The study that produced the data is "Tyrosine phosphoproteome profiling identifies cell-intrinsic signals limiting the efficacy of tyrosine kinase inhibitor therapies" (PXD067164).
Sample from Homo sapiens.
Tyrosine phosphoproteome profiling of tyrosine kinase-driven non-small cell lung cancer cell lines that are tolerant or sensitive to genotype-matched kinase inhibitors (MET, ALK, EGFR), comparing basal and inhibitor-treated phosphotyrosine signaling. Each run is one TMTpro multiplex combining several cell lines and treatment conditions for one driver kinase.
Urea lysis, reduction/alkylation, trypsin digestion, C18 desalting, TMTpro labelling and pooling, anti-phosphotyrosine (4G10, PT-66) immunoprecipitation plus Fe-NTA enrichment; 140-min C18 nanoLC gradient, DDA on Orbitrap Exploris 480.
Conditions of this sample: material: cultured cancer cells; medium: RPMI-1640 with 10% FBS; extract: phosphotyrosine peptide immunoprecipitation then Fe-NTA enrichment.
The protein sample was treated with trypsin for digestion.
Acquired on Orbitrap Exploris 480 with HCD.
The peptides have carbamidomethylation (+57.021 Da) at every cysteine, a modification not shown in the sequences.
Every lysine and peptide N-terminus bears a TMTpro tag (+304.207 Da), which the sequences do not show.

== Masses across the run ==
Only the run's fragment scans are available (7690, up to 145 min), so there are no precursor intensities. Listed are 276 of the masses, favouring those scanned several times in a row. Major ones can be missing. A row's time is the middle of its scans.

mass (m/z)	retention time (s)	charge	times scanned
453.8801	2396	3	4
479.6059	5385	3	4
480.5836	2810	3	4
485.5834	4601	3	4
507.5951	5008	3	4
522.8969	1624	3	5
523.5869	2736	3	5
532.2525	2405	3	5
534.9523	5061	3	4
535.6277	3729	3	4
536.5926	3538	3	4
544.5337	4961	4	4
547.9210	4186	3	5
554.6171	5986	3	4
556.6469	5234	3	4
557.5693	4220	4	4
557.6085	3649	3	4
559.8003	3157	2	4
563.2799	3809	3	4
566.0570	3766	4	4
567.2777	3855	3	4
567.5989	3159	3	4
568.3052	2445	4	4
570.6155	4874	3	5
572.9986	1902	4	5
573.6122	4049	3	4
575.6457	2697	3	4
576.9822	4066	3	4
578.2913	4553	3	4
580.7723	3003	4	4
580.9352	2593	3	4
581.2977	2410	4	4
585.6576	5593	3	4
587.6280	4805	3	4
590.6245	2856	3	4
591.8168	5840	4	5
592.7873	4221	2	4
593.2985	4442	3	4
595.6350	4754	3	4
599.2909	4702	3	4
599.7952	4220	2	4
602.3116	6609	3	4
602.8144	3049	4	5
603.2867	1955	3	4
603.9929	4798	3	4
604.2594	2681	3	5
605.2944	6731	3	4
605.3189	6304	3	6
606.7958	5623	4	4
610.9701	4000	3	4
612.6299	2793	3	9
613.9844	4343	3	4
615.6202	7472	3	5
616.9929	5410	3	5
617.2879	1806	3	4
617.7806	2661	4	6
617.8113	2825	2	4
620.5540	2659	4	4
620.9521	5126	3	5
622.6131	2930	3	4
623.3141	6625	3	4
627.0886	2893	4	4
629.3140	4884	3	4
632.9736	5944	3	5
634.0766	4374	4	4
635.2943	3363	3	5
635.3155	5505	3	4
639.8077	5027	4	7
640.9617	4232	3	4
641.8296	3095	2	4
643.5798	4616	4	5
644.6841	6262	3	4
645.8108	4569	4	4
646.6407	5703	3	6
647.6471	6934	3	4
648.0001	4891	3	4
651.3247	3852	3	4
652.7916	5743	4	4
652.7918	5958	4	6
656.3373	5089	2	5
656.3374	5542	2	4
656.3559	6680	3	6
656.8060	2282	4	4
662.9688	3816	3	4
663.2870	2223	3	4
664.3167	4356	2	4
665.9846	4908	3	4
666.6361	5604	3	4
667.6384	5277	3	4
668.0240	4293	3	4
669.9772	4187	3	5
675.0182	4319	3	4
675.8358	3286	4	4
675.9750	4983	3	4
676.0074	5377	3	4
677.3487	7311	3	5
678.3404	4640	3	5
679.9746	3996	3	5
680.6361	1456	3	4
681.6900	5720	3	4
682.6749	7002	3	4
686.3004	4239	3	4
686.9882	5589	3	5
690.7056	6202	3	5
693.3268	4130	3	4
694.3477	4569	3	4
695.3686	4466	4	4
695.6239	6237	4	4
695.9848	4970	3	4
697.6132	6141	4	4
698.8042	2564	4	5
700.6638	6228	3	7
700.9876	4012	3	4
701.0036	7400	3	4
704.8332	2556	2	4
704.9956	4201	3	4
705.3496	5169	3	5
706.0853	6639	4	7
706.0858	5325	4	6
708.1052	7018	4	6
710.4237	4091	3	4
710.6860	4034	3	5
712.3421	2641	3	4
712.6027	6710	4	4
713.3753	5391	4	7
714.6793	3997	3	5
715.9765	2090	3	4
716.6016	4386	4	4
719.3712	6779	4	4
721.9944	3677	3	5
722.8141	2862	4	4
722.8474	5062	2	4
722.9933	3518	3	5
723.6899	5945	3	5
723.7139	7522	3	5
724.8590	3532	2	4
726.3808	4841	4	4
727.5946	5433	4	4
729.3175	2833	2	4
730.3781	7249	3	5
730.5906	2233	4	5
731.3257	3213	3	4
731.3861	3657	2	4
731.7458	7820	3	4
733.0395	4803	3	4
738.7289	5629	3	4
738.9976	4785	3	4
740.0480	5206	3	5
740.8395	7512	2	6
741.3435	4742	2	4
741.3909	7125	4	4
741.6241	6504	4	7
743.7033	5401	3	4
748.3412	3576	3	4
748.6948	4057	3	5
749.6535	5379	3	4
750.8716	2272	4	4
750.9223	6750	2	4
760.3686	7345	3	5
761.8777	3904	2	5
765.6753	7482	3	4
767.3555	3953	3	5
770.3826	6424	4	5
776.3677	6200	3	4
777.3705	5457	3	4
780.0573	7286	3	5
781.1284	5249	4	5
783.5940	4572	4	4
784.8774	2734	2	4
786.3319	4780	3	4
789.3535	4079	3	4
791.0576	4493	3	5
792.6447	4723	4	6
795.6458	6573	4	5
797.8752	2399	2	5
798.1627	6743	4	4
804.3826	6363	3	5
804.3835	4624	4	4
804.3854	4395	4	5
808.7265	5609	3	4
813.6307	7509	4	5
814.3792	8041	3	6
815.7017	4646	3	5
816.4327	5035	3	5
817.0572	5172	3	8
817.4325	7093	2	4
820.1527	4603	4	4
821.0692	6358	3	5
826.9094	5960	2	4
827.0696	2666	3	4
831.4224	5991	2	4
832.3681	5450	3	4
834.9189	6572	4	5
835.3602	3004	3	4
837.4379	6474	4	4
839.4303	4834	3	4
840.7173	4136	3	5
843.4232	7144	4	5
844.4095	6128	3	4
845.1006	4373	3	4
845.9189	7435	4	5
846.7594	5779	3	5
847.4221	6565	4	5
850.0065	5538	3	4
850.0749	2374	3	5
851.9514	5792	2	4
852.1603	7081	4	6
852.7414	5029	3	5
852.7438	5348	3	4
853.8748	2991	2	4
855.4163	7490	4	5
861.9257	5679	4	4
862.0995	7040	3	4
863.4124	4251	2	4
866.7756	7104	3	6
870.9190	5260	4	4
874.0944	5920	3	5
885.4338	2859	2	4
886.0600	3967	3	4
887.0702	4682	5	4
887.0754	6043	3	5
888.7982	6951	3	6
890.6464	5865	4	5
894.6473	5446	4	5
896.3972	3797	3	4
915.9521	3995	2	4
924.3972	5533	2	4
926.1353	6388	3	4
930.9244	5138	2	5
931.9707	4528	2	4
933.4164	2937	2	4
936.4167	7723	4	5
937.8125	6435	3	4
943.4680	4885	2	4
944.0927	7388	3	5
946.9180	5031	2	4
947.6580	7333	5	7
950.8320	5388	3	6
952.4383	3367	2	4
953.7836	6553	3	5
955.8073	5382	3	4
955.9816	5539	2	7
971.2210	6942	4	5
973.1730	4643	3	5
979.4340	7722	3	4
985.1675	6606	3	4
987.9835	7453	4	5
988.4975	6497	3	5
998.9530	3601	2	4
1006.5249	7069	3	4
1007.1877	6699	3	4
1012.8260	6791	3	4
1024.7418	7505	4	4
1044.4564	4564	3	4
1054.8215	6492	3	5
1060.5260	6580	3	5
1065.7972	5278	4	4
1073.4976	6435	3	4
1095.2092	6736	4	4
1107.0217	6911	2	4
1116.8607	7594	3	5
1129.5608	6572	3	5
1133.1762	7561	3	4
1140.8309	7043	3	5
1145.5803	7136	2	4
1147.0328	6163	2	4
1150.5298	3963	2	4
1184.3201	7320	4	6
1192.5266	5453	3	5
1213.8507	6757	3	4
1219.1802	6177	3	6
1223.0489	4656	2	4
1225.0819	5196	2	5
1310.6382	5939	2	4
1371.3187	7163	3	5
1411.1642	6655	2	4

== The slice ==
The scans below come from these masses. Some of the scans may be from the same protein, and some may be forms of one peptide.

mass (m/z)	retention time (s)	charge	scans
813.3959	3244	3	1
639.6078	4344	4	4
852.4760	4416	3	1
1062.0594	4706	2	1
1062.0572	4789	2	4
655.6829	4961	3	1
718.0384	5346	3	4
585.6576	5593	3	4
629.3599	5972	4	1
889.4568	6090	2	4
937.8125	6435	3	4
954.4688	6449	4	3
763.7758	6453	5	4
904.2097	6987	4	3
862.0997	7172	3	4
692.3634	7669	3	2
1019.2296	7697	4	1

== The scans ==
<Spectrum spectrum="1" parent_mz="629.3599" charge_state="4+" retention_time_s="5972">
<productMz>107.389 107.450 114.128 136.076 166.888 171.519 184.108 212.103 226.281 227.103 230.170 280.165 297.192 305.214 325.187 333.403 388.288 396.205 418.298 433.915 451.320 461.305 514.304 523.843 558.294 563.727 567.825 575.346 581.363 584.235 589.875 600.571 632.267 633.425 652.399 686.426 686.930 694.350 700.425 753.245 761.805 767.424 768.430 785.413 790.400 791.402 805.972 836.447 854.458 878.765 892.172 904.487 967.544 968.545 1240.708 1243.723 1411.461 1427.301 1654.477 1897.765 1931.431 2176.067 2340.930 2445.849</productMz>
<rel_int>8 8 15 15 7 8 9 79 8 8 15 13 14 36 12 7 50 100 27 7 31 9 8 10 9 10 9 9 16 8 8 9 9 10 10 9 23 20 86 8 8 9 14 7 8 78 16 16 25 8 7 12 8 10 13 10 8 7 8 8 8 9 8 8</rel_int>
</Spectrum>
Annotated peaks: 396.205 is y3++; 700.425 is b7++; 212.103 is internal-PN; 791.402 is y3; 305.214 is intact tag; 451.320 is y1; 418.298 is b1; 854.458 is b5; 694.350 is y2; 581.363 is b2; 836.447 is b5-H2O; 805.972 is b9++; 136.076 is Imm-Y; 325.187 is internal-PNI; 904.487 is y4; 633.425 is internal-SLK; 968.545 is b6 isotope; 652.399 is b3; 767.424 is b4; 558.294 is y6++; 184.108 is internal-PN-CO; 967.544 is b6
Top candidate: IYADSLKPNIPY[+79.9663]K, 99%
From: Afadin (AFDN, P55196)

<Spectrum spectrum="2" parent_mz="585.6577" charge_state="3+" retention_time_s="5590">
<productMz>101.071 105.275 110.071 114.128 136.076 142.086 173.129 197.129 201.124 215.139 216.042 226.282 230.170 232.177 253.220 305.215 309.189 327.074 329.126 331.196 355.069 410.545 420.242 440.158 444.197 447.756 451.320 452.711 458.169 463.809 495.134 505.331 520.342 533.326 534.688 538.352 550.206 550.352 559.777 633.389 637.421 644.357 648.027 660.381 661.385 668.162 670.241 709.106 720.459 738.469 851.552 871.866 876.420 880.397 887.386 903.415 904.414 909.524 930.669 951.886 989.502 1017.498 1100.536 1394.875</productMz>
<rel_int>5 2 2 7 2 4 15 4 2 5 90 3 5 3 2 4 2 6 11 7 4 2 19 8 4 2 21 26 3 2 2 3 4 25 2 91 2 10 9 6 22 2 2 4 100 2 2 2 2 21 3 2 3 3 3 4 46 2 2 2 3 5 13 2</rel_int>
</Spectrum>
Annotated peaks: 661.385 is b3; 538.352 is y2; 216.042 is Imm-Y(ph); 904.414 is b4; 533.326 is b2; 637.421 is y3; 738.469 is y4; 451.320 is y1; 420.242 is b1; 173.129 is internal-TV-CO; 1100.536 is b6-H2O; 440.158 is internal-Y[+79.9663]IT-H2O; 633.389 is a3; 101.071 is Imm-Q; 215.139 is internal-IT; 1017.498 is b5; 520.342 is y2-H2O; 197.129 is internal-IT-H2O; 305.215 is intact tag; 505.331 is a2; 458.169 is internal-Y[+79.9663]IT; 989.502 is a5; 851.552 is y5; 876.420 is a4; 887.386 is b4-NH3; 136.076 is Imm-Y; 201.124 is internal-TV; 720.459 is y4-H2O; 644.357 is b3-NH3
Top candidate: DLQY[+79.9663]ITVSK, 99%
From: Afadin (AFDN, P55196)

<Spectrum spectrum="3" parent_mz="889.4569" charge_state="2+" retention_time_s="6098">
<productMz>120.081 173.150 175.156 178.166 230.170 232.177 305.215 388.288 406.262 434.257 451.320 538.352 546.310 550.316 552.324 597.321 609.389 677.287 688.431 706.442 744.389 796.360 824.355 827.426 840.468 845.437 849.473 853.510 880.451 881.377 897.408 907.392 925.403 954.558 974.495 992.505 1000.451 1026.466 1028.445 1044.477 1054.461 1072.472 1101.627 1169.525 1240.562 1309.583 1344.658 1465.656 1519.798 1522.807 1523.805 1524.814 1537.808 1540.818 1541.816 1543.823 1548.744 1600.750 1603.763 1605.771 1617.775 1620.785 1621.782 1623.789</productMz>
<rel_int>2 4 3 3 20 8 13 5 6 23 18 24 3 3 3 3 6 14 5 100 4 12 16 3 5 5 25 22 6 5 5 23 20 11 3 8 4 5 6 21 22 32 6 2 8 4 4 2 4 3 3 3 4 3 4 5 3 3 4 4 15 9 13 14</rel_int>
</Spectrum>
Annotated peaks: 706.442 is y4; 1072.472 is b5; 538.352 is y2; 434.257 is b1; 907.392 is b4-H2O; 1054.461 is b5-H2O; 853.510 is y5; 1044.477 is a5; 925.403 is b4; 451.320 is y1; 824.355 is b3; 677.287 is b2; 305.215 is intact tag; 796.360 is a3; 954.558 is y6; 1240.562 is b7; 406.262 is a1; 1101.627 is y7; 880.451 is p-H2O++; 609.389 is y3; 840.468 is p-H3PO4++; 897.408 is a4; 688.431 is y4-H2O; 1344.658 is y8; 1309.583 is b8-H2O; 120.081 is Imm-F; 1169.525 is b6
Top candidate: EY[+79.9663]FTFPASK, 99%
From: Afadin (AFDN, P55196)

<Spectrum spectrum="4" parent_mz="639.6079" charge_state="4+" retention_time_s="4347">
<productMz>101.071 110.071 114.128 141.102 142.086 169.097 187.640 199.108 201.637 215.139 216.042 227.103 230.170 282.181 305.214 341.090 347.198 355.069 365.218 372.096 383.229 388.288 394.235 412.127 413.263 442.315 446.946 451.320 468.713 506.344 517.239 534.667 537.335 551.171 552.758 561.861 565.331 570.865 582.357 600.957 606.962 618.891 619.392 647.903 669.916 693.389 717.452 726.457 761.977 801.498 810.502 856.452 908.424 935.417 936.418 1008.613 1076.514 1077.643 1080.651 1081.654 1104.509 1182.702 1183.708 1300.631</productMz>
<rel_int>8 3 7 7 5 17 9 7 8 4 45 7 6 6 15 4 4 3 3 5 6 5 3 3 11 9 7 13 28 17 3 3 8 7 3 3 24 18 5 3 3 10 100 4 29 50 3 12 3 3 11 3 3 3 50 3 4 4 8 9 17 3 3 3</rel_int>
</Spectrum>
Annotated peaks: 619.392 is y5++; 936.418 is b4; 693.389 is b3; 216.042 is Imm-Y(ph); 669.916 is y6++; 565.331 is b2; 570.865 is y4++; 1104.509 is b6; 506.344 is y3++; 169.097 is internal-PA; 305.214 is intact tag; 451.320 is y1; 726.457 is y7++; 413.263 is y5+++; 810.502 is y9++; 442.315 is y2++; 537.335 is a2; 101.071 is Imm-Q; 141.102 is internal-PA-CO; 199.108 is internal-TP; 227.103 is internal-PE; 446.946 is y6+++; 383.229 is internal-PALT; 282.181 is internal-PAL; 372.096 is internal-QY[+79.9663]; 215.139 is internal-LT; 1076.514 is a6; 341.090 is internal-Y[+79.9663]P; 801.498 is y9-H2O++; 1300.631 is b8-H2O; 561.861 is y4-H2O++; 412.127 is internal-Y[+79.9663]PA; 761.977 is y8++; 908.424 is a4; 717.452 is y7-H2O++
Top candidate: PYQY[+79.9663]PALTPEQKK, 99%
From: Fructose-bisphosphate aldolase A (ALDOA, P04075)

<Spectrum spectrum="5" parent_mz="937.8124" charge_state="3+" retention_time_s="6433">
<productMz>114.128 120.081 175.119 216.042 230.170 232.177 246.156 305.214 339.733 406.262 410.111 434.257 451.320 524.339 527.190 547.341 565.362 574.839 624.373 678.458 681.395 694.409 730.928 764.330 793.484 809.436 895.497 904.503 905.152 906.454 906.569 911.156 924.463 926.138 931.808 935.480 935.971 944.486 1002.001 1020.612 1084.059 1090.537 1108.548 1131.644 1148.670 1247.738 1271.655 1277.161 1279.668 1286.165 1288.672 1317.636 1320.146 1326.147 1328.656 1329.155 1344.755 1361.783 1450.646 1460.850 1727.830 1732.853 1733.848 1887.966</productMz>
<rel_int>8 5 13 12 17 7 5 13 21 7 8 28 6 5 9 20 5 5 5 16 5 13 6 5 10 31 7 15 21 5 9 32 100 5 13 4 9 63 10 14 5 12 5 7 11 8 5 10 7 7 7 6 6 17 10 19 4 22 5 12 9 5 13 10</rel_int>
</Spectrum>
Annotated peaks: 924.463 is b5; 944.486 is y13++; 809.436 is b4; 434.257 is b1; 1361.783 is y9; 905.152 is p-H3PO4+++; 339.733 is y3++; 547.341 is b2; 678.458 is y3; 1020.612 is y6; 931.808 is p-H2O+++; 694.409 is b3; 305.214 is intact tag; 175.119 is y1; 1090.537 is b7-H2O; 216.042 is Imm-Y(ph); 1460.850 is y10; 1148.670 is y7; 1887.966 is y13; 793.484 is y4; 1002.001 is y14++; 906.569 is y5; 935.971 is y13-NH3++; 527.190 is internal-PSY[+79.9663]V; 1247.738 is y8; 406.262 is a1; 1131.644 is y7-NH3; 730.928 is y10++; 246.156 is y2; 1108.548 is b7; 1450.646 is b9; 681.395 is y9++; 624.373 is y8++; 120.081 is Imm-F; 906.454 is b5-H2O; 574.839 is y7++; 935.480 is y13-H2O++; 1344.755 is y9-NH3
Top candidate: ELFDDPSY[+79.9663]VNVQNLDKAR, 90%; alternatively ELFDDPS[+79.9663]YVNVQNLDKAR, 10%
The doubt is over which residue is modified.
From: SHC-transforming protein 1 (SHC1, P29353)

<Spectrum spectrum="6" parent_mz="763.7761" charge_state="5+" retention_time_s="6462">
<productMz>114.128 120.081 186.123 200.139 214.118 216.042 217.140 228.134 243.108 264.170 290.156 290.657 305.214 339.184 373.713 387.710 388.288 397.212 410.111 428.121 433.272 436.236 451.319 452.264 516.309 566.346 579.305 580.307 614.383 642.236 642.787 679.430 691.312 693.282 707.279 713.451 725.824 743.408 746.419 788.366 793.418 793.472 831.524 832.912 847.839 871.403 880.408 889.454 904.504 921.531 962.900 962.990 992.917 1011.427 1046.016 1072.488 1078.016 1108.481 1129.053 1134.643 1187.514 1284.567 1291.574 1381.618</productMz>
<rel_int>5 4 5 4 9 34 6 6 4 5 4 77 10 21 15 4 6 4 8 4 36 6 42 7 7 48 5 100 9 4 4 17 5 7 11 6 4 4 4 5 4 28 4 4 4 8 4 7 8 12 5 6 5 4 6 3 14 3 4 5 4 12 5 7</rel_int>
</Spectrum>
Annotated peaks: 580.307 is b2; 566.346 is y2; 451.319 is y1; 433.272 is b1; 216.042 is Imm-Y(ph); 793.472 is y4; 679.430 is y3; 1078.016 is b16++; 921.531 is y5; 305.214 is intact tag; 214.118 is internal-VN; 904.504 is y5-NH3; 410.111 is internal-PSY[+79.9663]-H2O; 889.454 is b13++; 516.309 is b2-CH4SO; 452.264 is y5-H2O++; 228.134 is internal-VQ; 962.990 is b14++; 1291.574 is b19++; 1134.643 is y7; 186.123 is internal-VN-CO; 832.912 is b12++; 120.081 is Imm-F; 243.108 is internal-QN; 428.121 is internal-PSY[+79.9663]; 200.139 is internal-VQ-CO
Top candidate: QM[+15.9949]PPPPPCPGRELFDDPSY[+79.9663]VNVQNLDK, 95%
From: SHC-transforming protein 1 (SHC1, P29353)

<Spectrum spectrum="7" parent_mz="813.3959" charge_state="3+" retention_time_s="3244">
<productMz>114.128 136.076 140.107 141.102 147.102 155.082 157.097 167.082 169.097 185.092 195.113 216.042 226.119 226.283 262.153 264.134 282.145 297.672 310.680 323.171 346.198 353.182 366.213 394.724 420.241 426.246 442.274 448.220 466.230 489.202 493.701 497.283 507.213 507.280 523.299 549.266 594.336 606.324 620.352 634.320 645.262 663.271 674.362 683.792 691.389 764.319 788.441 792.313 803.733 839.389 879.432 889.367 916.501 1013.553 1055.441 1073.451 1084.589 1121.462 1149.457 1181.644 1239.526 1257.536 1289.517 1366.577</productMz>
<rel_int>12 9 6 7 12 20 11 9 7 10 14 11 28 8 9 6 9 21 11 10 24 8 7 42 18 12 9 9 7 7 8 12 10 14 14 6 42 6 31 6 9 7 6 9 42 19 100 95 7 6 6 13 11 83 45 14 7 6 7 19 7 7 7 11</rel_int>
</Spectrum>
Annotated peaks: 788.441 is y7; 792.313 is b3; 1013.553 is y10; 1055.441 is b6-H2O; 594.336 is y5; 394.724 is y7++; 691.389 is y6; 226.119 is internal-PQ; 346.198 is y6++; 297.672 is y5++; 155.082 is internal-PG; 764.319 is a3; 1181.644 is y12; 420.241 is b1; 195.113 is internal-PP; 507.280 is y10++; 1073.451 is b6; 889.367 is b4; 497.283 is y4; 216.042 is Imm-Y(ph); 157.097 is internal-PS-CO; 916.501 is y9; 323.171 is internal-PPQ; 185.092 is internal-PS; 645.262 is b2-H2O; 282.145 is internal-PPS; 167.082 is internal-PS-H2O; 136.076 is Imm-Y; 353.182 is internal-PSPA; 141.102 is internal-PA-CO; 1239.526 is b8-H2O; 1257.536 is b8; 169.097 is internal-PA; 663.271 is b2; 466.230 is internal-PPSPS; 1084.589 is y11; 674.362 is y6-NH3; 264.134 is internal-PPS-H2O
Top candidate: DY[+79.9663]EPPSPSPAPGAPPPPPQR, 99%
From: Afadin (AFDN, P55196)

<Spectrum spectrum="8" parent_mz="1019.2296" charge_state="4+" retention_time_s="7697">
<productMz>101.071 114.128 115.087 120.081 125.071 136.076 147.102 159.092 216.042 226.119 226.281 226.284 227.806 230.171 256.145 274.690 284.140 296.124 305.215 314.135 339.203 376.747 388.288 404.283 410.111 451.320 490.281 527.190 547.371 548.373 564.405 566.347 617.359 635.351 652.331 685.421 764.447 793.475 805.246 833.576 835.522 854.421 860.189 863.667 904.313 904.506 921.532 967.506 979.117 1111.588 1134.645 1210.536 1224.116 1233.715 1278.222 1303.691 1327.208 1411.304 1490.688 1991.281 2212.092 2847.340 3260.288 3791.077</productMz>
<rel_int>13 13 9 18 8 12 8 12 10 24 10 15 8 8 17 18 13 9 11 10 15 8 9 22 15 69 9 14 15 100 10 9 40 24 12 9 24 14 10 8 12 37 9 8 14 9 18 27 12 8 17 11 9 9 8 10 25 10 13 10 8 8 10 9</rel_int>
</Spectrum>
Annotated peaks: 548.373 is y2; 451.320 is y1; 854.421 is b5; 967.506 is b6; 764.447 is y4; 274.690 is y2++; 120.081 is Imm-F; 339.203 is internal-PQL; 101.071 is Imm-Q; 1490.688 is y9; 652.331 is internal-PESPQL; 159.092 is Imm-W; 136.076 is Imm-Y; 305.215 is intact tag; 314.135 is internal-SPE; 216.042 is Imm-Y(ph); 296.124 is internal-SPE-H2O
Top candidate: SEGFELYNNSTQNGSPESPQLPWAEY[+79.9663]SEPK, 35%; alternatively SEGFELY[+79.9663]NNSTQNGSPESPQLPWAEYSEPK, 25%
The doubt is over which residue is modified.
From: Afadin (AFDN, P55196), if the peptide is right

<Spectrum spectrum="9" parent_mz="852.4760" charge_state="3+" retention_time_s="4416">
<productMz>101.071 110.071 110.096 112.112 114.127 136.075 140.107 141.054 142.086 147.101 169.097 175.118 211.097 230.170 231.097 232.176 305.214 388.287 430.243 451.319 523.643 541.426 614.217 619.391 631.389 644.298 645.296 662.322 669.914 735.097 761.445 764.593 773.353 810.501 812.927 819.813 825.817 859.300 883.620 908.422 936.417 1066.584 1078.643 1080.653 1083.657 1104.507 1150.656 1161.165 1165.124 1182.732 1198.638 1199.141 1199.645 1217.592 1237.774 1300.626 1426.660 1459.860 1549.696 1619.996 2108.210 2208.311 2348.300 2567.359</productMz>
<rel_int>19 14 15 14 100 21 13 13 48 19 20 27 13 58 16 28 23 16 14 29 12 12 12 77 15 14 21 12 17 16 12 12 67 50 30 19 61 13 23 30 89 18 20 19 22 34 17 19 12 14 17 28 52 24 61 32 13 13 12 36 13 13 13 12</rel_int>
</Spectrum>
Same neutral mass as scan 4, in a different charge state. A modification may sit on another residue here, which would move the fragments between the two sites. Recurring here: scan 4's b4, b6, y1, y5++, y6++ and y9++.
Annotated peaks: 936.417 is b4; 619.391 is y5++; 773.353 is b3; 1237.774 is y5; 810.501 is y9++; 1619.996 is y9; 1104.507 is b6; 1300.626 is b8-H2O; 908.422 is a4; 451.319 is y1; 1217.592 is b7; 305.214 is intact tag; 883.620 is y2; 645.296 is b2; 136.075 is Imm-Y; 101.071 is Imm-Q; 819.813 is p-H3PO4+++; 669.914 is y6++
Top candidate: PY[+79.9663]QYPALTPEQKK, 99%
From: Fructose-bisphosphate aldolase A (ALDOA, P04075)

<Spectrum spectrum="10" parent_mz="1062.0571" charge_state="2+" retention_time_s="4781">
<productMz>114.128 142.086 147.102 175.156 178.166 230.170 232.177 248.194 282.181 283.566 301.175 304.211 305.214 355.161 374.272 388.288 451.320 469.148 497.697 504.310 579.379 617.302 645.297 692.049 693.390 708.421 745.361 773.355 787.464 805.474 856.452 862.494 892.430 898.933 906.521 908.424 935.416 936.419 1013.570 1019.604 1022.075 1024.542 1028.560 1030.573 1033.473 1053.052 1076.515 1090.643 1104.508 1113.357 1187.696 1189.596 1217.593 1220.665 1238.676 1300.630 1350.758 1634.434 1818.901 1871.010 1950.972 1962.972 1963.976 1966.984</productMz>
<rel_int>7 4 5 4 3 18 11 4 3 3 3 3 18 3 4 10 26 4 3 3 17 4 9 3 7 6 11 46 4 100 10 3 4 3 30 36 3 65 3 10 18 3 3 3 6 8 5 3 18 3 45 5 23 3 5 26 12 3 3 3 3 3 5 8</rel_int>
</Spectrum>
Against scan 4, the neutral mass is about 432.30 Da lighter. The peaks in common include that scan's b4, b6 and y1.
Annotated peaks: 805.474 is y4; 936.419 is b4; 773.355 is b3; 1187.696 is y8; 908.424 is a4; 906.521 is y5; 1300.630 is b8-H2O; 451.320 is y1; 1217.593 is b7; 305.214 is intact tag; 1104.508 is b6; 579.379 is y2; 1350.758 is y9; 745.361 is a3; 1019.604 is y6; 645.297 is b2; 1053.052 is p-H2O++; 1033.473 is b5; 708.421 is y3; 1076.515 is a6; 1189.596 is a7; 787.464 is y4-H2O; 617.302 is a2; 374.272 is a1; 355.161 is internal-PEQ; 1090.643 is y7; 282.181 is internal-PAL
Top candidate: PY[+79.9663]QYPALTPEQK, 99%
From: Fructose-bisphosphate aldolase A (ALDOA, P04075)

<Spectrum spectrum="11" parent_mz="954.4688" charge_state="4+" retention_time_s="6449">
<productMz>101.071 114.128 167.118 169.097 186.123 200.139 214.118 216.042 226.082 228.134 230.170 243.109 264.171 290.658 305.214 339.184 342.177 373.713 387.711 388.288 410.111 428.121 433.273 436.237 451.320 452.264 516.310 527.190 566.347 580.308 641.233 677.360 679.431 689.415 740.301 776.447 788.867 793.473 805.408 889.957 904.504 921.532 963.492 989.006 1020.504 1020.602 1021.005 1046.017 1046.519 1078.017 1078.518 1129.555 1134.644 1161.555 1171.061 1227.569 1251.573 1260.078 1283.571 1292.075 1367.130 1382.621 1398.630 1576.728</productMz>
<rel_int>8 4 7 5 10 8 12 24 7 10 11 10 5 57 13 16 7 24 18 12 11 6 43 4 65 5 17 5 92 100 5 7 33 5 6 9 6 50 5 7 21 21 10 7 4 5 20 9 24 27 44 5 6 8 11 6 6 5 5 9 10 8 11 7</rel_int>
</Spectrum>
The same neutral mass as scan 6, in a different charge state and at about the same time. Recurring here: scan 6's b2, b16++, y1, y2, y3, y4, y5 and y7.
Annotated peaks: 580.308 is b2; 566.347 is y2; 451.320 is y1; 793.473 is y4; 1078.518 is b16++ isotope; 433.273 is b1; 679.431 is y3; 1078.017 is b16++; 216.042 is Imm-Y(ph); 921.532 is y5; 904.504 is y5-NH3; 516.310 is b2-CH4SO; 305.214 is intact tag; 214.118 is internal-VN; 410.111 is internal-PSY[+79.9663]-H2O; 243.109 is internal-QN; 228.134 is internal-VQ; 1367.130 is y20-NH3++; 186.123 is internal-VN-CO; 776.447 is y4-NH3; 200.139 is internal-VQ-CO; 101.071 is Imm-Q; 1161.555 is b18-NH3++; 677.360 is b3; 342.177 is internal-NVQ; 740.301 is internal-PSY[+79.9663]VNV; 1134.644 is y7; 428.121 is internal-PSY[+79.9663]; 641.233 is internal-PSY[+79.9663]VN; 452.264 is y5-H2O++; 527.190 is internal-PSY[+79.9663]V; 1020.602 is y6; 1020.504 is b15++
Top candidate: QM[+15.9949]PPPPPCPGRELFDDPSY[+79.9663]VNVQNLDK, 80%; alternatively QM[+15.9949]PPPPPCPGRELFDDPS[+79.9663]YVNVQNLDK, 10%
The doubt is over which residue is modified.
From: SHC-transforming protein 1 (SHC1, P29353)

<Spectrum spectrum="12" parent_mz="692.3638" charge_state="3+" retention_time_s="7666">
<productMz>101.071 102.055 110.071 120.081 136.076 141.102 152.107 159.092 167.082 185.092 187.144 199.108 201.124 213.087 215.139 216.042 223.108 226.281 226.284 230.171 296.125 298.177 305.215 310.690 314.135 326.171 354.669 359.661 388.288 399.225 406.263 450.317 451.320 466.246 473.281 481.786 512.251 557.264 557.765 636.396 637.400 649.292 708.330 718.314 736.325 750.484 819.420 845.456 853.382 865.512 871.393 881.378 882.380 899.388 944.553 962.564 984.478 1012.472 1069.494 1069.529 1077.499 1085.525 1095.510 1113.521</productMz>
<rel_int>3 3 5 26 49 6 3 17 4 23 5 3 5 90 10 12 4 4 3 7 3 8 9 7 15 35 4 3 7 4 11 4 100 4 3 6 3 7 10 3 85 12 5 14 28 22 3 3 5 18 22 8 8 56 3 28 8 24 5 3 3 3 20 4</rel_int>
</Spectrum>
Annotated peaks: 451.320 is y1; 213.087 is internal-PD; 637.400 is y2; 899.388 is b4; 136.076 is Imm-Y; 326.171 is internal-PDL; 736.325 is b3; 962.564 is y5; 1012.472 is b5; 185.092 is internal-PD-CO; 750.484 is y3; 871.393 is a4; 1095.510 is b6-H2O; 865.512 is y4; 159.092 is Imm-W; 314.135 is internal-TPD; 718.314 is b3-H2O; 216.042 is Imm-Y(ph); 649.292 is b2; 406.263 is b1; 215.139 is internal-LT; 305.215 is intact tag; 882.380 is b4-H2O isotope; 984.478 is a5; 881.378 is b4-H2O; 310.690 is y2-NH3++; 481.786 is y5++; 708.330 is a3; 187.144 is internal-LT-CO; 1113.521 is b6; 944.553 is y5-H2O; 512.251 is internal-PDLW; 1085.525 is a6; 296.125 is internal-TPD-H2O; 199.108 is internal-TP
Top candidate: TY[+79.9663]SYLTPDLWK, 99%
From: Small ribosomal subunit protein uS5 (RPS2, P15880)

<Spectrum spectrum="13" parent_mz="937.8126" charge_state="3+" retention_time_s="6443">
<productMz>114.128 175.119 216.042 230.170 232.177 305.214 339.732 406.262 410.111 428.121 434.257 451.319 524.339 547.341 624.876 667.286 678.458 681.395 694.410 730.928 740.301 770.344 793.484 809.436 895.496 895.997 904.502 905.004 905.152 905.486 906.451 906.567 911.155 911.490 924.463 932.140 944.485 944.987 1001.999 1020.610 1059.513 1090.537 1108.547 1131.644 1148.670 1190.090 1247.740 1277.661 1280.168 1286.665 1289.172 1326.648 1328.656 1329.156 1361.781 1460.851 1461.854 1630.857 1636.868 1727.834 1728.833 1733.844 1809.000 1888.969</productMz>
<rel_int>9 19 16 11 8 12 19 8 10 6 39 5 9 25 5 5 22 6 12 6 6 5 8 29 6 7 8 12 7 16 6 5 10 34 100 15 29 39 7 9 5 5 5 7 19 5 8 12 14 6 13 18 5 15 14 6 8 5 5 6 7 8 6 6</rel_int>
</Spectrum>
The same precursor as scan 5 and at about the same time. Recurring here: that scan's y7, y8, y9, y9++, y10, y10++, y13++ and y14++.
Annotated peaks: 924.463 is b5; 434.257 is b1; 944.987 is y13++ isotope; 944.485 is y13++; 809.436 is b4; 547.341 is b2; 678.458 is y3; 1148.670 is y7; 339.732 is y3++; 175.119 is y1; 905.486 is p-H3PO4+++ isotope; 216.042 is Imm-Y(ph); 932.140 is p-NH3+++; 1361.781 is y9; 694.410 is b3; 305.214 is intact tag; 410.111 is internal-PSY[+79.9663]-H2O; 1020.610 is y6; 1247.740 is y8; 1461.854 is y10 isotope; 406.262 is a1; 793.484 is y4; 1131.644 is y7-NH3; 1001.999 is y14++; 905.152 is p-H3PO4+++; 906.451 is b5-H2O; 1460.851 is y10; 428.121 is internal-PSY[+79.9663]; 730.928 is y10++; 681.395 is y9++; 740.301 is internal-PSY[+79.9663]VNV; 1090.537 is b7-H2O; 1059.513 is y15++; 1108.547 is b7; 906.567 is y5
Top candidate: ELFDDPSY[+79.9663]VNVQNLDKAR, 90%; alternatively ELFDDPS[+79.9663]YVNVQNLDKAR, 5%
The doubt is over which residue is modified.
From: SHC-transforming protein 1 (SHC1, P29353)

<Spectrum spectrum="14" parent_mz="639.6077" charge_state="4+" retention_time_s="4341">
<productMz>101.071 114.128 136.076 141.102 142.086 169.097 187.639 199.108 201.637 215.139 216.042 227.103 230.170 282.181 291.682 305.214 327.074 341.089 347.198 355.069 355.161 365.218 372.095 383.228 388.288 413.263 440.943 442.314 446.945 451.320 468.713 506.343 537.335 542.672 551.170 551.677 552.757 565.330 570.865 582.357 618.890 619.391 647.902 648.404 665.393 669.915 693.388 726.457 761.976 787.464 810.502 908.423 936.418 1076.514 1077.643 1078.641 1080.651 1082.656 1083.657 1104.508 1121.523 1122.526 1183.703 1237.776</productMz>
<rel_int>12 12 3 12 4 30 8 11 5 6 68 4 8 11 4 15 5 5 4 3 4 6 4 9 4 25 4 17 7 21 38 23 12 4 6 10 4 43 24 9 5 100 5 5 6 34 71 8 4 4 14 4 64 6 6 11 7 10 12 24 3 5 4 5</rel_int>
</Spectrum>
The same precursor as scan 4 and at about the same time. Recurring here: scan 4's y4++, y5++, y5+++, y6++, y6+++, y7++, y8++ and y9++.
Annotated peaks: 619.391 is y5++; 693.388 is b3; 216.042 is Imm-Y(ph); 936.418 is b4; 565.330 is b2; 669.915 is y6++; 169.097 is internal-PA; 413.263 is y5+++; 1104.508 is b6; 570.865 is y4++; 506.343 is y3++; 451.320 is y1; 442.314 is y2++; 305.214 is intact tag; 810.502 is y9++; 101.071 is Imm-Q; 537.335 is a2; 141.102 is internal-PA-CO; 282.181 is internal-PAL; 199.108 is internal-TP; 383.228 is internal-PALT; 726.457 is y7++; 446.945 is y6+++; 1076.514 is a6; 665.393 is a3; 215.139 is internal-LT; 1237.776 is y5; 341.089 is internal-Y[+79.9663]P; 372.095 is internal-QY[+79.9663]; 761.976 is y8++; 908.423 is a4; 227.103 is internal-PE; 355.161 is internal-PEQ; 787.464 is internal-PEQK; 136.076 is Imm-Y
Top candidate: PYQY[+79.9663]PALTPEQKK, 99%
From: Fructose-bisphosphate aldolase A (ALDOA, P04075)

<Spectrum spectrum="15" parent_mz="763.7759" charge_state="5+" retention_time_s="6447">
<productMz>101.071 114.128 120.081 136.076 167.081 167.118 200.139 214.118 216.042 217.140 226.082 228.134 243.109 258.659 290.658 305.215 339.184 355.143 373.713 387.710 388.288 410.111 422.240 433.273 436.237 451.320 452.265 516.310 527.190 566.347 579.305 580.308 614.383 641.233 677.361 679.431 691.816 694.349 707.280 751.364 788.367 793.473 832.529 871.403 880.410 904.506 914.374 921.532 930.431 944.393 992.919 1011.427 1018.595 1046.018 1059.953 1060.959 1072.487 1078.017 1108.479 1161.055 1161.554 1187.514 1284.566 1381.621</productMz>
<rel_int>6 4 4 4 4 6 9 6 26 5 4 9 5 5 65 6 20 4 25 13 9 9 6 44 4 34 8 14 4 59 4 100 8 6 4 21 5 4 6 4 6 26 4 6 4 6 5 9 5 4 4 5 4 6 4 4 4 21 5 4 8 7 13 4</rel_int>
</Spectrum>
Same precursor as scan 6 and at about the same time. Shared peaks include scan 6's b1, b2, b16++, y1, y2, y3, y4 and y5.
Annotated peaks: 580.308 is b2; 566.347 is y2; 433.273 is b1; 451.320 is y1; 793.473 is y4; 216.042 is Imm-Y(ph); 1078.017 is b16++; 679.431 is y3; 516.310 is b2-CH4SO; 228.134 is internal-VQ; 921.532 is y5; 200.139 is internal-VQ-CO; 452.265 is y5-H2O++; 1161.554 is b18-NH3++; 305.215 is intact tag; 641.233 is internal-PSY[+79.9663]VN; 904.506 is y5-NH3; 101.071 is Imm-Q; 214.118 is internal-VN; 243.109 is internal-QN; 527.190 is internal-PSY[+79.9663]V; 136.076 is Imm-Y; 1161.055 is b18-H2O++; 677.361 is b3; 355.143 is internal-PPC; 120.081 is Imm-F
Top candidate: QM[+15.9949]PPPPPCPGRELFDDPSY[+79.9663]VNVQNLDK, 75%; alternatively QM[+15.9949]PPPPPCPGRELFDDPS[+79.9663]YVNVQNLDK, 15%
The doubt is over which residue is modified.
From: SHC-transforming protein 1 (SHC1, P29353)

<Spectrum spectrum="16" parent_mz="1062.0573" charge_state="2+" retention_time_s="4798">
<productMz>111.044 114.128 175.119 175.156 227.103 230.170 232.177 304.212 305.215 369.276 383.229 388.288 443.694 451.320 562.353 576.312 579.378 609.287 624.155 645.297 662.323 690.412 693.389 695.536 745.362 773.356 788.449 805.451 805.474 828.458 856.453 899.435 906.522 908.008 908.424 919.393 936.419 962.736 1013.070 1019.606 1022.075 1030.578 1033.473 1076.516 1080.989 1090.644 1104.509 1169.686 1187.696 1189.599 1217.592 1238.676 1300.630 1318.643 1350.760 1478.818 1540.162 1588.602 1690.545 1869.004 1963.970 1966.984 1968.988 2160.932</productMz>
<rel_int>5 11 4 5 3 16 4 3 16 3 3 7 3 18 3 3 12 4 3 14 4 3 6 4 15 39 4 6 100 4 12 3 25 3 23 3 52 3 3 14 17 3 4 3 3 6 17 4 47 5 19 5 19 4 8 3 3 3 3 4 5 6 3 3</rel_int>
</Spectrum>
Same precursor as scan 10 and at about the same time. Shared peaks include scan 10's y1, y2, y4, y5, y6, y7, y8 and y9.
Annotated peaks: 805.474 is y4; 936.419 is b4; 1187.696 is y8; 773.356 is b3; 906.522 is y5; 908.424 is a4; 1217.592 is b7; 1300.630 is b8-H2O; 451.320 is y1; 1104.509 is b6; 305.215 is intact tag; 745.362 is a3; 645.297 is b2; 1019.606 is y6; 579.378 is y2; 1350.760 is y9; 1090.644 is y7; 1189.599 is a7; 1318.643 is b8; 1033.473 is b5; 1169.686 is y8-H2O; 788.449 is y4-NH3; 562.353 is y2-NH3; 227.103 is internal-PE; 690.412 is y3-H2O; 1478.818 is y10; 1076.516 is a6; 1013.070 is p-H3PO4++; 383.229 is internal-PALT; 919.393 is b4-NH3
Top candidate: PY[+79.9663]QYPALTPEQK, 99%
From: Fructose-bisphosphate aldolase A (ALDOA, P04075)

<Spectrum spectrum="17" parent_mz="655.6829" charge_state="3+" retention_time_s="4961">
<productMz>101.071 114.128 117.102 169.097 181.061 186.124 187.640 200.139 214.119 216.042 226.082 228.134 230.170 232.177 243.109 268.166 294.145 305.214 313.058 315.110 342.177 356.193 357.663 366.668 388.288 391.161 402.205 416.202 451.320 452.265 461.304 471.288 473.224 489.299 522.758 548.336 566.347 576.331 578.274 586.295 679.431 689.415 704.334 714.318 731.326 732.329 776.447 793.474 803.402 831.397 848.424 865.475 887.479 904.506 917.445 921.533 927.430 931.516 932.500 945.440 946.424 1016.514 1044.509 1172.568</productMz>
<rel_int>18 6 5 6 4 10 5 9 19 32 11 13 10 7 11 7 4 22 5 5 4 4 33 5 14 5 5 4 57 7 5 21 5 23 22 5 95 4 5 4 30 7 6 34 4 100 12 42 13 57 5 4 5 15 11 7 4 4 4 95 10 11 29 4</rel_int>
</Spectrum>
Compared with scan 6, the neutral mass is about 1849.82 Da lighter. The peaks in common include that scan's y1, y2, y3, y4 and y5.
Annotated peaks: 732.329 is b3; 945.440 is b5; 566.347 is y2; 831.397 is b4; 451.320 is y1; 793.474 is y4; 714.318 is b3-H2O; 216.042 is Imm-Y(ph); 679.431 is y3; 1044.509 is b6; 489.299 is b2; 305.214 is intact tag; 471.288 is b2-H2O; 214.119 is internal-VN; 101.071 is Imm-Q; 904.506 is y5-NH3; 228.134 is internal-VQ; 803.402 is a4; 776.447 is y4-NH3; 1016.514 is a6; 243.109 is internal-QN; 917.445 is a5; 186.124 is internal-VN-CO; 200.139 is internal-VQ-CO; 921.533 is y5; 452.265 is y5-H2O++; 704.334 is a3; 548.336 is y2-H2O; 461.304 is a2; 1172.568 is b7; 342.177 is internal-NVQ; 356.193 is internal-QNL; 927.430 is b5-H2O
Top candidate: PSY[+79.9663]VNVQNLDK, 99%
From: SHC-transforming protein 1 (SHC1, P29353)

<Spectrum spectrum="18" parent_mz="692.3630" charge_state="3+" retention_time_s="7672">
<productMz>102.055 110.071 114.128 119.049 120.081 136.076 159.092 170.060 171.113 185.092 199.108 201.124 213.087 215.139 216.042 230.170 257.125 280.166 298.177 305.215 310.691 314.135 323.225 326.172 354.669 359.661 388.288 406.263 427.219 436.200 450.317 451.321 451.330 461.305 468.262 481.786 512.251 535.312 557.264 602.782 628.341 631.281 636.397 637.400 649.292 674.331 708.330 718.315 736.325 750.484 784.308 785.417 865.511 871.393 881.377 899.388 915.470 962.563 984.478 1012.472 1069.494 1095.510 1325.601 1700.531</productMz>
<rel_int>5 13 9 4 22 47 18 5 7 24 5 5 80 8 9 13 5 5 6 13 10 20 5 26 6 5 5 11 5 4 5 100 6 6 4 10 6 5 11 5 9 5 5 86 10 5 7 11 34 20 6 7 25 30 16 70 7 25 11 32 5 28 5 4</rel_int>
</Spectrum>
Same precursor as scan 12 and at about the same time. Shared peaks include scan 12's b4, b5, y1, y2, y3, y4, y5 and y5++.
Annotated peaks: 451.321 is y1; 637.400 is y2; 213.087 is internal-PD; 899.388 is b4; 136.076 is Imm-Y; 736.325 is b3; 1012.472 is b5; 871.393 is a4; 1095.510 is b6-H2O; 326.172 is internal-PDL; 865.511 is y4; 962.563 is y5; 185.092 is internal-PD-CO; 750.484 is y3; 314.135 is internal-TPD; 159.092 is Imm-W; 881.377 is b4-H2O; 305.215 is intact tag; 406.263 is b1; 718.315 is b3-H2O; 984.478 is a5; 310.691 is y2-NH3++; 649.292 is b2; 481.786 is y5++; 216.042 is Imm-Y(ph); 215.139 is internal-LT; 708.330 is a3; 171.113 is internal-TP-CO; 512.251 is internal-PDLW; 427.219 is internal-LTPD; 1325.601 is b8; 631.281 is b2-H2O; 199.108 is internal-TP
Top candidate: TY[+79.9663]SYLTPDLWK, 99%
From: Small ribosomal subunit protein uS5 (RPS2, P15880)

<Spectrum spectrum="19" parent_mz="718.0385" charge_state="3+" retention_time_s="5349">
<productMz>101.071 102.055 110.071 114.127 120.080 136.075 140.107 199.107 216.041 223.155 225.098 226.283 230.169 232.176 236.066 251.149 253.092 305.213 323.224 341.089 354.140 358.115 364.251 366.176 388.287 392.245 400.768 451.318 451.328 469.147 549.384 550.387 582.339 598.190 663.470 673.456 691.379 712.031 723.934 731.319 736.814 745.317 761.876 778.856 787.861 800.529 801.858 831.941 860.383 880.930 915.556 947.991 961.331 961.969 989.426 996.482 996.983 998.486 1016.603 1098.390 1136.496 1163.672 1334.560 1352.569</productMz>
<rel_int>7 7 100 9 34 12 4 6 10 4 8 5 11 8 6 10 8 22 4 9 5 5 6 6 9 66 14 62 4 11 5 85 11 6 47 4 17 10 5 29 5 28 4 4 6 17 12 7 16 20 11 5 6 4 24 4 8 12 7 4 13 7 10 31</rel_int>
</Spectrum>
Annotated peaks: 110.071 is Imm-H; 550.387 is y2; 392.245 is b1; 451.318 is y1; 663.470 is y3; 120.080 is Imm-F; 1352.569 is b8; 745.317 is b9++; 989.426 is b5; 305.213 is intact tag; 880.930 is y11++; 800.529 is y4; 860.383 is b4; 400.768 is y4++; 1136.496 is b6; 801.858 is b10++; 136.075 is Imm-Y; 469.147 is internal-PY[+79.9663]Q; 915.556 is y5; 582.339 is y7++; 712.031 is p-H2O+++; 251.149 is internal-HL; 1334.560 is b8-H2O; 216.041 is Imm-Y(ph); 341.089 is internal-PY[+79.9663]; 253.092 is internal-DH; 225.098 is internal-DH-CO; 1016.603 is y6; 101.071 is Imm-Q; 1163.672 is y7; 102.055 is Imm-E; 598.190 is internal-PY[+79.9663]QE; 366.176 is internal-DHL; 364.251 is a1; 354.140 is internal-TDH; 223.155 is internal-HL-CO
Top candidate: SPY[+79.9663]QEFTDHLVK, 99%
From: Small ribosomal subunit protein uS5 (RPS2, P15880)

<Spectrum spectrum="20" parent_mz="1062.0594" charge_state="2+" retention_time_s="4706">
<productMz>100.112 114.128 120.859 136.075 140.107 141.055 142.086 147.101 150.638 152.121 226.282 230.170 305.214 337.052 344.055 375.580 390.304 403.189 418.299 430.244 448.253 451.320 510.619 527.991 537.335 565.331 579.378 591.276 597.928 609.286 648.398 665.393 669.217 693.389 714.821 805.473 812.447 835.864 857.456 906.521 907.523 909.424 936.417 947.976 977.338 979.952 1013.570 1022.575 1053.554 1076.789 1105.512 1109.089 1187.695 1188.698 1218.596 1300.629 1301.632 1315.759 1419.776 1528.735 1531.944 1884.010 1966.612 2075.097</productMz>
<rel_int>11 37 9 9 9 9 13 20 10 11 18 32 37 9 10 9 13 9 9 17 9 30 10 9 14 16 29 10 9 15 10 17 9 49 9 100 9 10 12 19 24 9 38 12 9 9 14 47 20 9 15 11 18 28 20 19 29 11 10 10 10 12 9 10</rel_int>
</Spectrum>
The same precursor as scan 16, but 2 min earlier. A modification may sit on another residue here, which would move the fragments between the two sites. Recurring here: that scan's b4, y1, y2, y4, y5 and y8.
Annotated peaks: 805.473 is y4; 693.389 is b3; 936.417 is b4; 305.214 is intact tag; 451.320 is y1; 1301.632 is b8-H2O isotope; 579.378 is y2; 1300.629 is b8-H2O; 906.521 is y5; 1187.695 is y8; 665.393 is a3; 565.331 is b2; 537.335 is a2; 136.075 is Imm-Y
Top candidate: PYQY[+79.9663]PALTPEQK, 99%
From: Fructose-bisphosphate aldolase A (ALDOA, P04075)

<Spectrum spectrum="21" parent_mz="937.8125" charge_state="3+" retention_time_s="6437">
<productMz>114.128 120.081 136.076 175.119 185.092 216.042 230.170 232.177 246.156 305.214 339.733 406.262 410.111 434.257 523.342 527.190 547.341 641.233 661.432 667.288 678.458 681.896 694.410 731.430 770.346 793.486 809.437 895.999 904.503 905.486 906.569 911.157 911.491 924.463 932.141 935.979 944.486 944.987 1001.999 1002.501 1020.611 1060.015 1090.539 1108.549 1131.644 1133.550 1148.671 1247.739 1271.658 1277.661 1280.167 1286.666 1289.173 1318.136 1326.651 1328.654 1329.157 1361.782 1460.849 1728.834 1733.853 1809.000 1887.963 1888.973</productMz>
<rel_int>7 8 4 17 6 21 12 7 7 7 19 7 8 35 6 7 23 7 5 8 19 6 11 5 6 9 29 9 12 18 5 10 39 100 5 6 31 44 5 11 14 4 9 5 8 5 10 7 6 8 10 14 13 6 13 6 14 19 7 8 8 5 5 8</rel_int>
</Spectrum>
The same precursor as scan 5 and at about the same time. The peaks in common include scan 5's y6, y7, y8, y9, y10, y13, y13++ and y14++.
Annotated peaks: 924.463 is b5; 944.987 is y13++ isotope; 434.257 is b1; 944.486 is y13++; 809.437 is b4; 547.341 is b2; 216.042 is Imm-Y(ph); 678.458 is y3; 1361.782 is y9; 339.733 is y3++; 175.119 is y1; 1020.611 is y6; 694.410 is b3; 1148.671 is y7; 793.486 is y4; 1090.539 is b7-H2O; 120.081 is Imm-F; 1888.973 is y13 isotope; 1131.644 is y7-NH3; 305.214 is intact tag; 406.262 is a1; 1460.849 is y10; 641.233 is internal-PSY[+79.9663]VN; 527.190 is internal-PSY[+79.9663]V; 246.156 is y2; 1247.739 is y8; 935.979 is y13-NH3++; 185.092 is internal-PS; 1887.963 is y13; 906.569 is y5; 932.141 is p-NH3+++; 661.432 is y3-NH3; 1001.999 is y14++; 1108.549 is b7; 136.076 is Imm-Y
Top candidate: ELFDDPSY[+79.9663]VNVQNLDKAR, 99%
From: SHC-transforming protein 1 (SHC1, P29353)

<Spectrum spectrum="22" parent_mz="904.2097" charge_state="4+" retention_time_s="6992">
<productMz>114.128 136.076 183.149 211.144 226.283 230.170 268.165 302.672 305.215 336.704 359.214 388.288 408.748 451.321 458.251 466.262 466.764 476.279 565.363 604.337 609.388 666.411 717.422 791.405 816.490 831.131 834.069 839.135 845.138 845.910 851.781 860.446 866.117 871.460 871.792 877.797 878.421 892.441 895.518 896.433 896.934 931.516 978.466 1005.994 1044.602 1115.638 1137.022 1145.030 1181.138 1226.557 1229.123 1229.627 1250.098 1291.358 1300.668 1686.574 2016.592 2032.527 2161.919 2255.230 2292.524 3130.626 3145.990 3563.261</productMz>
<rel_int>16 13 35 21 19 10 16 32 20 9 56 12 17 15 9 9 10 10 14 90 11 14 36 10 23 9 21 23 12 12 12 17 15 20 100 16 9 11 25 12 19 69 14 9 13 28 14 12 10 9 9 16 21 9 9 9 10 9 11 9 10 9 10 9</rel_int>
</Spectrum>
Annotated peaks: 604.337 is b3; 931.516 is b6; 717.422 is b4; 1115.638 is b8; 895.518 is y5; 816.490 is b5; 1250.098 is y18++; 305.215 is intact tag; 896.934 is y12++ isotope; 268.165 is internal-PLG; 451.321 is y1; 565.363 is y2; 666.411 is y3; 1044.602 is b7; 136.076 is Imm-Y; 1145.030 is y16++; 845.910 is y11++; 896.433 is y12++; 476.279 is b2
Top candidate: GNQLVDLAPLGYNYTVNY[+79.9663]TTHTQTNK, 98%
From: Probable E3 ubiquitin-protein ligase DTX2 (DTX2, Q86UW9)

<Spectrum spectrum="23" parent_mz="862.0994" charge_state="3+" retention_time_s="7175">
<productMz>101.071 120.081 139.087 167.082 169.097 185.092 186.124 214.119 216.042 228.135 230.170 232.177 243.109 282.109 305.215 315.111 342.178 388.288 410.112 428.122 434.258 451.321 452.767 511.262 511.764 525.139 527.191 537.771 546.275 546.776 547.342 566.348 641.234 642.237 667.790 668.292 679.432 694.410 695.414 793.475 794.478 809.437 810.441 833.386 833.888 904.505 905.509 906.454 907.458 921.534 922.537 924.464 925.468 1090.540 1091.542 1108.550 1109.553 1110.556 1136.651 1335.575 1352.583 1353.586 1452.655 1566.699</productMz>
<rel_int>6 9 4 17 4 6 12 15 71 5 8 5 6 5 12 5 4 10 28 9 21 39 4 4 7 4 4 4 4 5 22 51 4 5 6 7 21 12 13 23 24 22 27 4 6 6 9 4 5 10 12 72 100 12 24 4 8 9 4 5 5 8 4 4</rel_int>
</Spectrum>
Against scan 5, this peptide measures about 227.14 Da lighter. Shared peaks include scan 5's b1, b2, b3, b4, b5 and b7. Moved by the same mass: scan 5's y3 to 451.321 (y1 here), y4 to 566.348 (y2 here), y5 to 679.432 (y3 here), y6 to 793.475 (y4 here), y7 to 921.534 (y5 here).
Annotated peaks: 924.464 is b5; 216.042 is Imm-Y(ph); 566.348 is y2; 451.321 is y1; 410.112 is internal-PSY[+79.9663]-H2O; 793.475 is y4; 547.342 is b2; 809.437 is b4; 679.432 is y3; 434.258 is b1; 694.410 is b3; 305.215 is intact tag; 1090.540 is b7-H2O; 921.534 is y5; 428.122 is internal-PSY[+79.9663]; 120.081 is Imm-F; 904.505 is y5-NH3; 101.071 is Imm-Q; 641.234 is internal-PSY[+79.9663]VN; 342.178 is internal-NVQ; 527.191 is internal-PSY[+79.9663]V; 1108.550 is b7; 906.454 is b5-H2O
Top candidate: ELFDDPSY[+79.9663]VNVQNLDK, 95%
From: SHC-transforming protein 1 (SHC1, P29353)

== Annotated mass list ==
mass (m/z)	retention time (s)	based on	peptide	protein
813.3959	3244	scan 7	DY[+79.9663]EPPSPSPAPGAPPPPPQR	AFDN
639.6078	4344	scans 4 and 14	PYQY[+79.9663]PALTPEQKK	ALDOA
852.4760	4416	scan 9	PY[+79.9663]QYPALTPEQKK	ALDOA
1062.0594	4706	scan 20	PYQY[+79.9663]PALTPEQK	ALDOA
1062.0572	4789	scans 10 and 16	PY[+79.9663]QYPALTPEQK	ALDOA
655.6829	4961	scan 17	PSY[+79.9663]VNVQNLDK	SHC1
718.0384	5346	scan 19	SPY[+79.9663]QEFTDHLVK	RPS2
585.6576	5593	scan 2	DLQY[+79.9663]ITVSK	AFDN
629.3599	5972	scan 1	IYADSLKPNIPY[+79.9663]K	AFDN
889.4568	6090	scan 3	EY[+79.9663]FTFPASK	AFDN
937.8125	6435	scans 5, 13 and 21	ELFDDPSY[+79.9663]VNVQNLDKAR	SHC1
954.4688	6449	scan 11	QM[+15.9949]PPPPPCPGRELFDDPSY[+79.9663]VNVQNLDK (site uncertain)	SHC1
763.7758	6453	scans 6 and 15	QM[+15.9949]PPPPPCPGRELFDDPSY[+79.9663]VNVQNLDK	SHC1
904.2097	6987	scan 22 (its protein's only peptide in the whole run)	GNQLVDLAPLGYNYTVNY[+79.9663]TTHTQTNK	DTX2 (rests on one peptide)
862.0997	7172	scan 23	ELFDDPSY[+79.9663]VNVQNLDK	SHC1
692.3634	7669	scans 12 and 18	TY[+79.9663]SYLTPDLWK	RPS2
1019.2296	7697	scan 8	SEGFELYNNSTQNGSPESPQLPWAEY[+79.9663]SEPK (only a guess)	AFDN, if the peptide is right

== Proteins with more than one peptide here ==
- Scans 1, 2, 3 and 7: 4 peptides of Afadin (AFDN, P55196). These scans cover residues 252-264, 1229-1237, 1494-1502 and 1691-1710 of its 1824 residues. Scan 8 may belong here too.
- Scans 4, 9, 10, 14, 16 and 20: 2 peptides of Fructose-bisphosphate aldolase A (ALDOA, P04075). These scans cover residues 2-14 of its 364 residues.
- Scans 5, 6, 11, 13, 15, 17, 21 and 23: 4 peptides of SHC-transforming protein 1 (SHC1, P29353). These scans cover residues 409-437 of its 583 residues.
- Scans 12, 18 and 19: 2 peptides of Small ribosomal subunit protein uS5 (RPS2, P15880). These scans cover residues 247-257 and 264-275 of its 293 residues.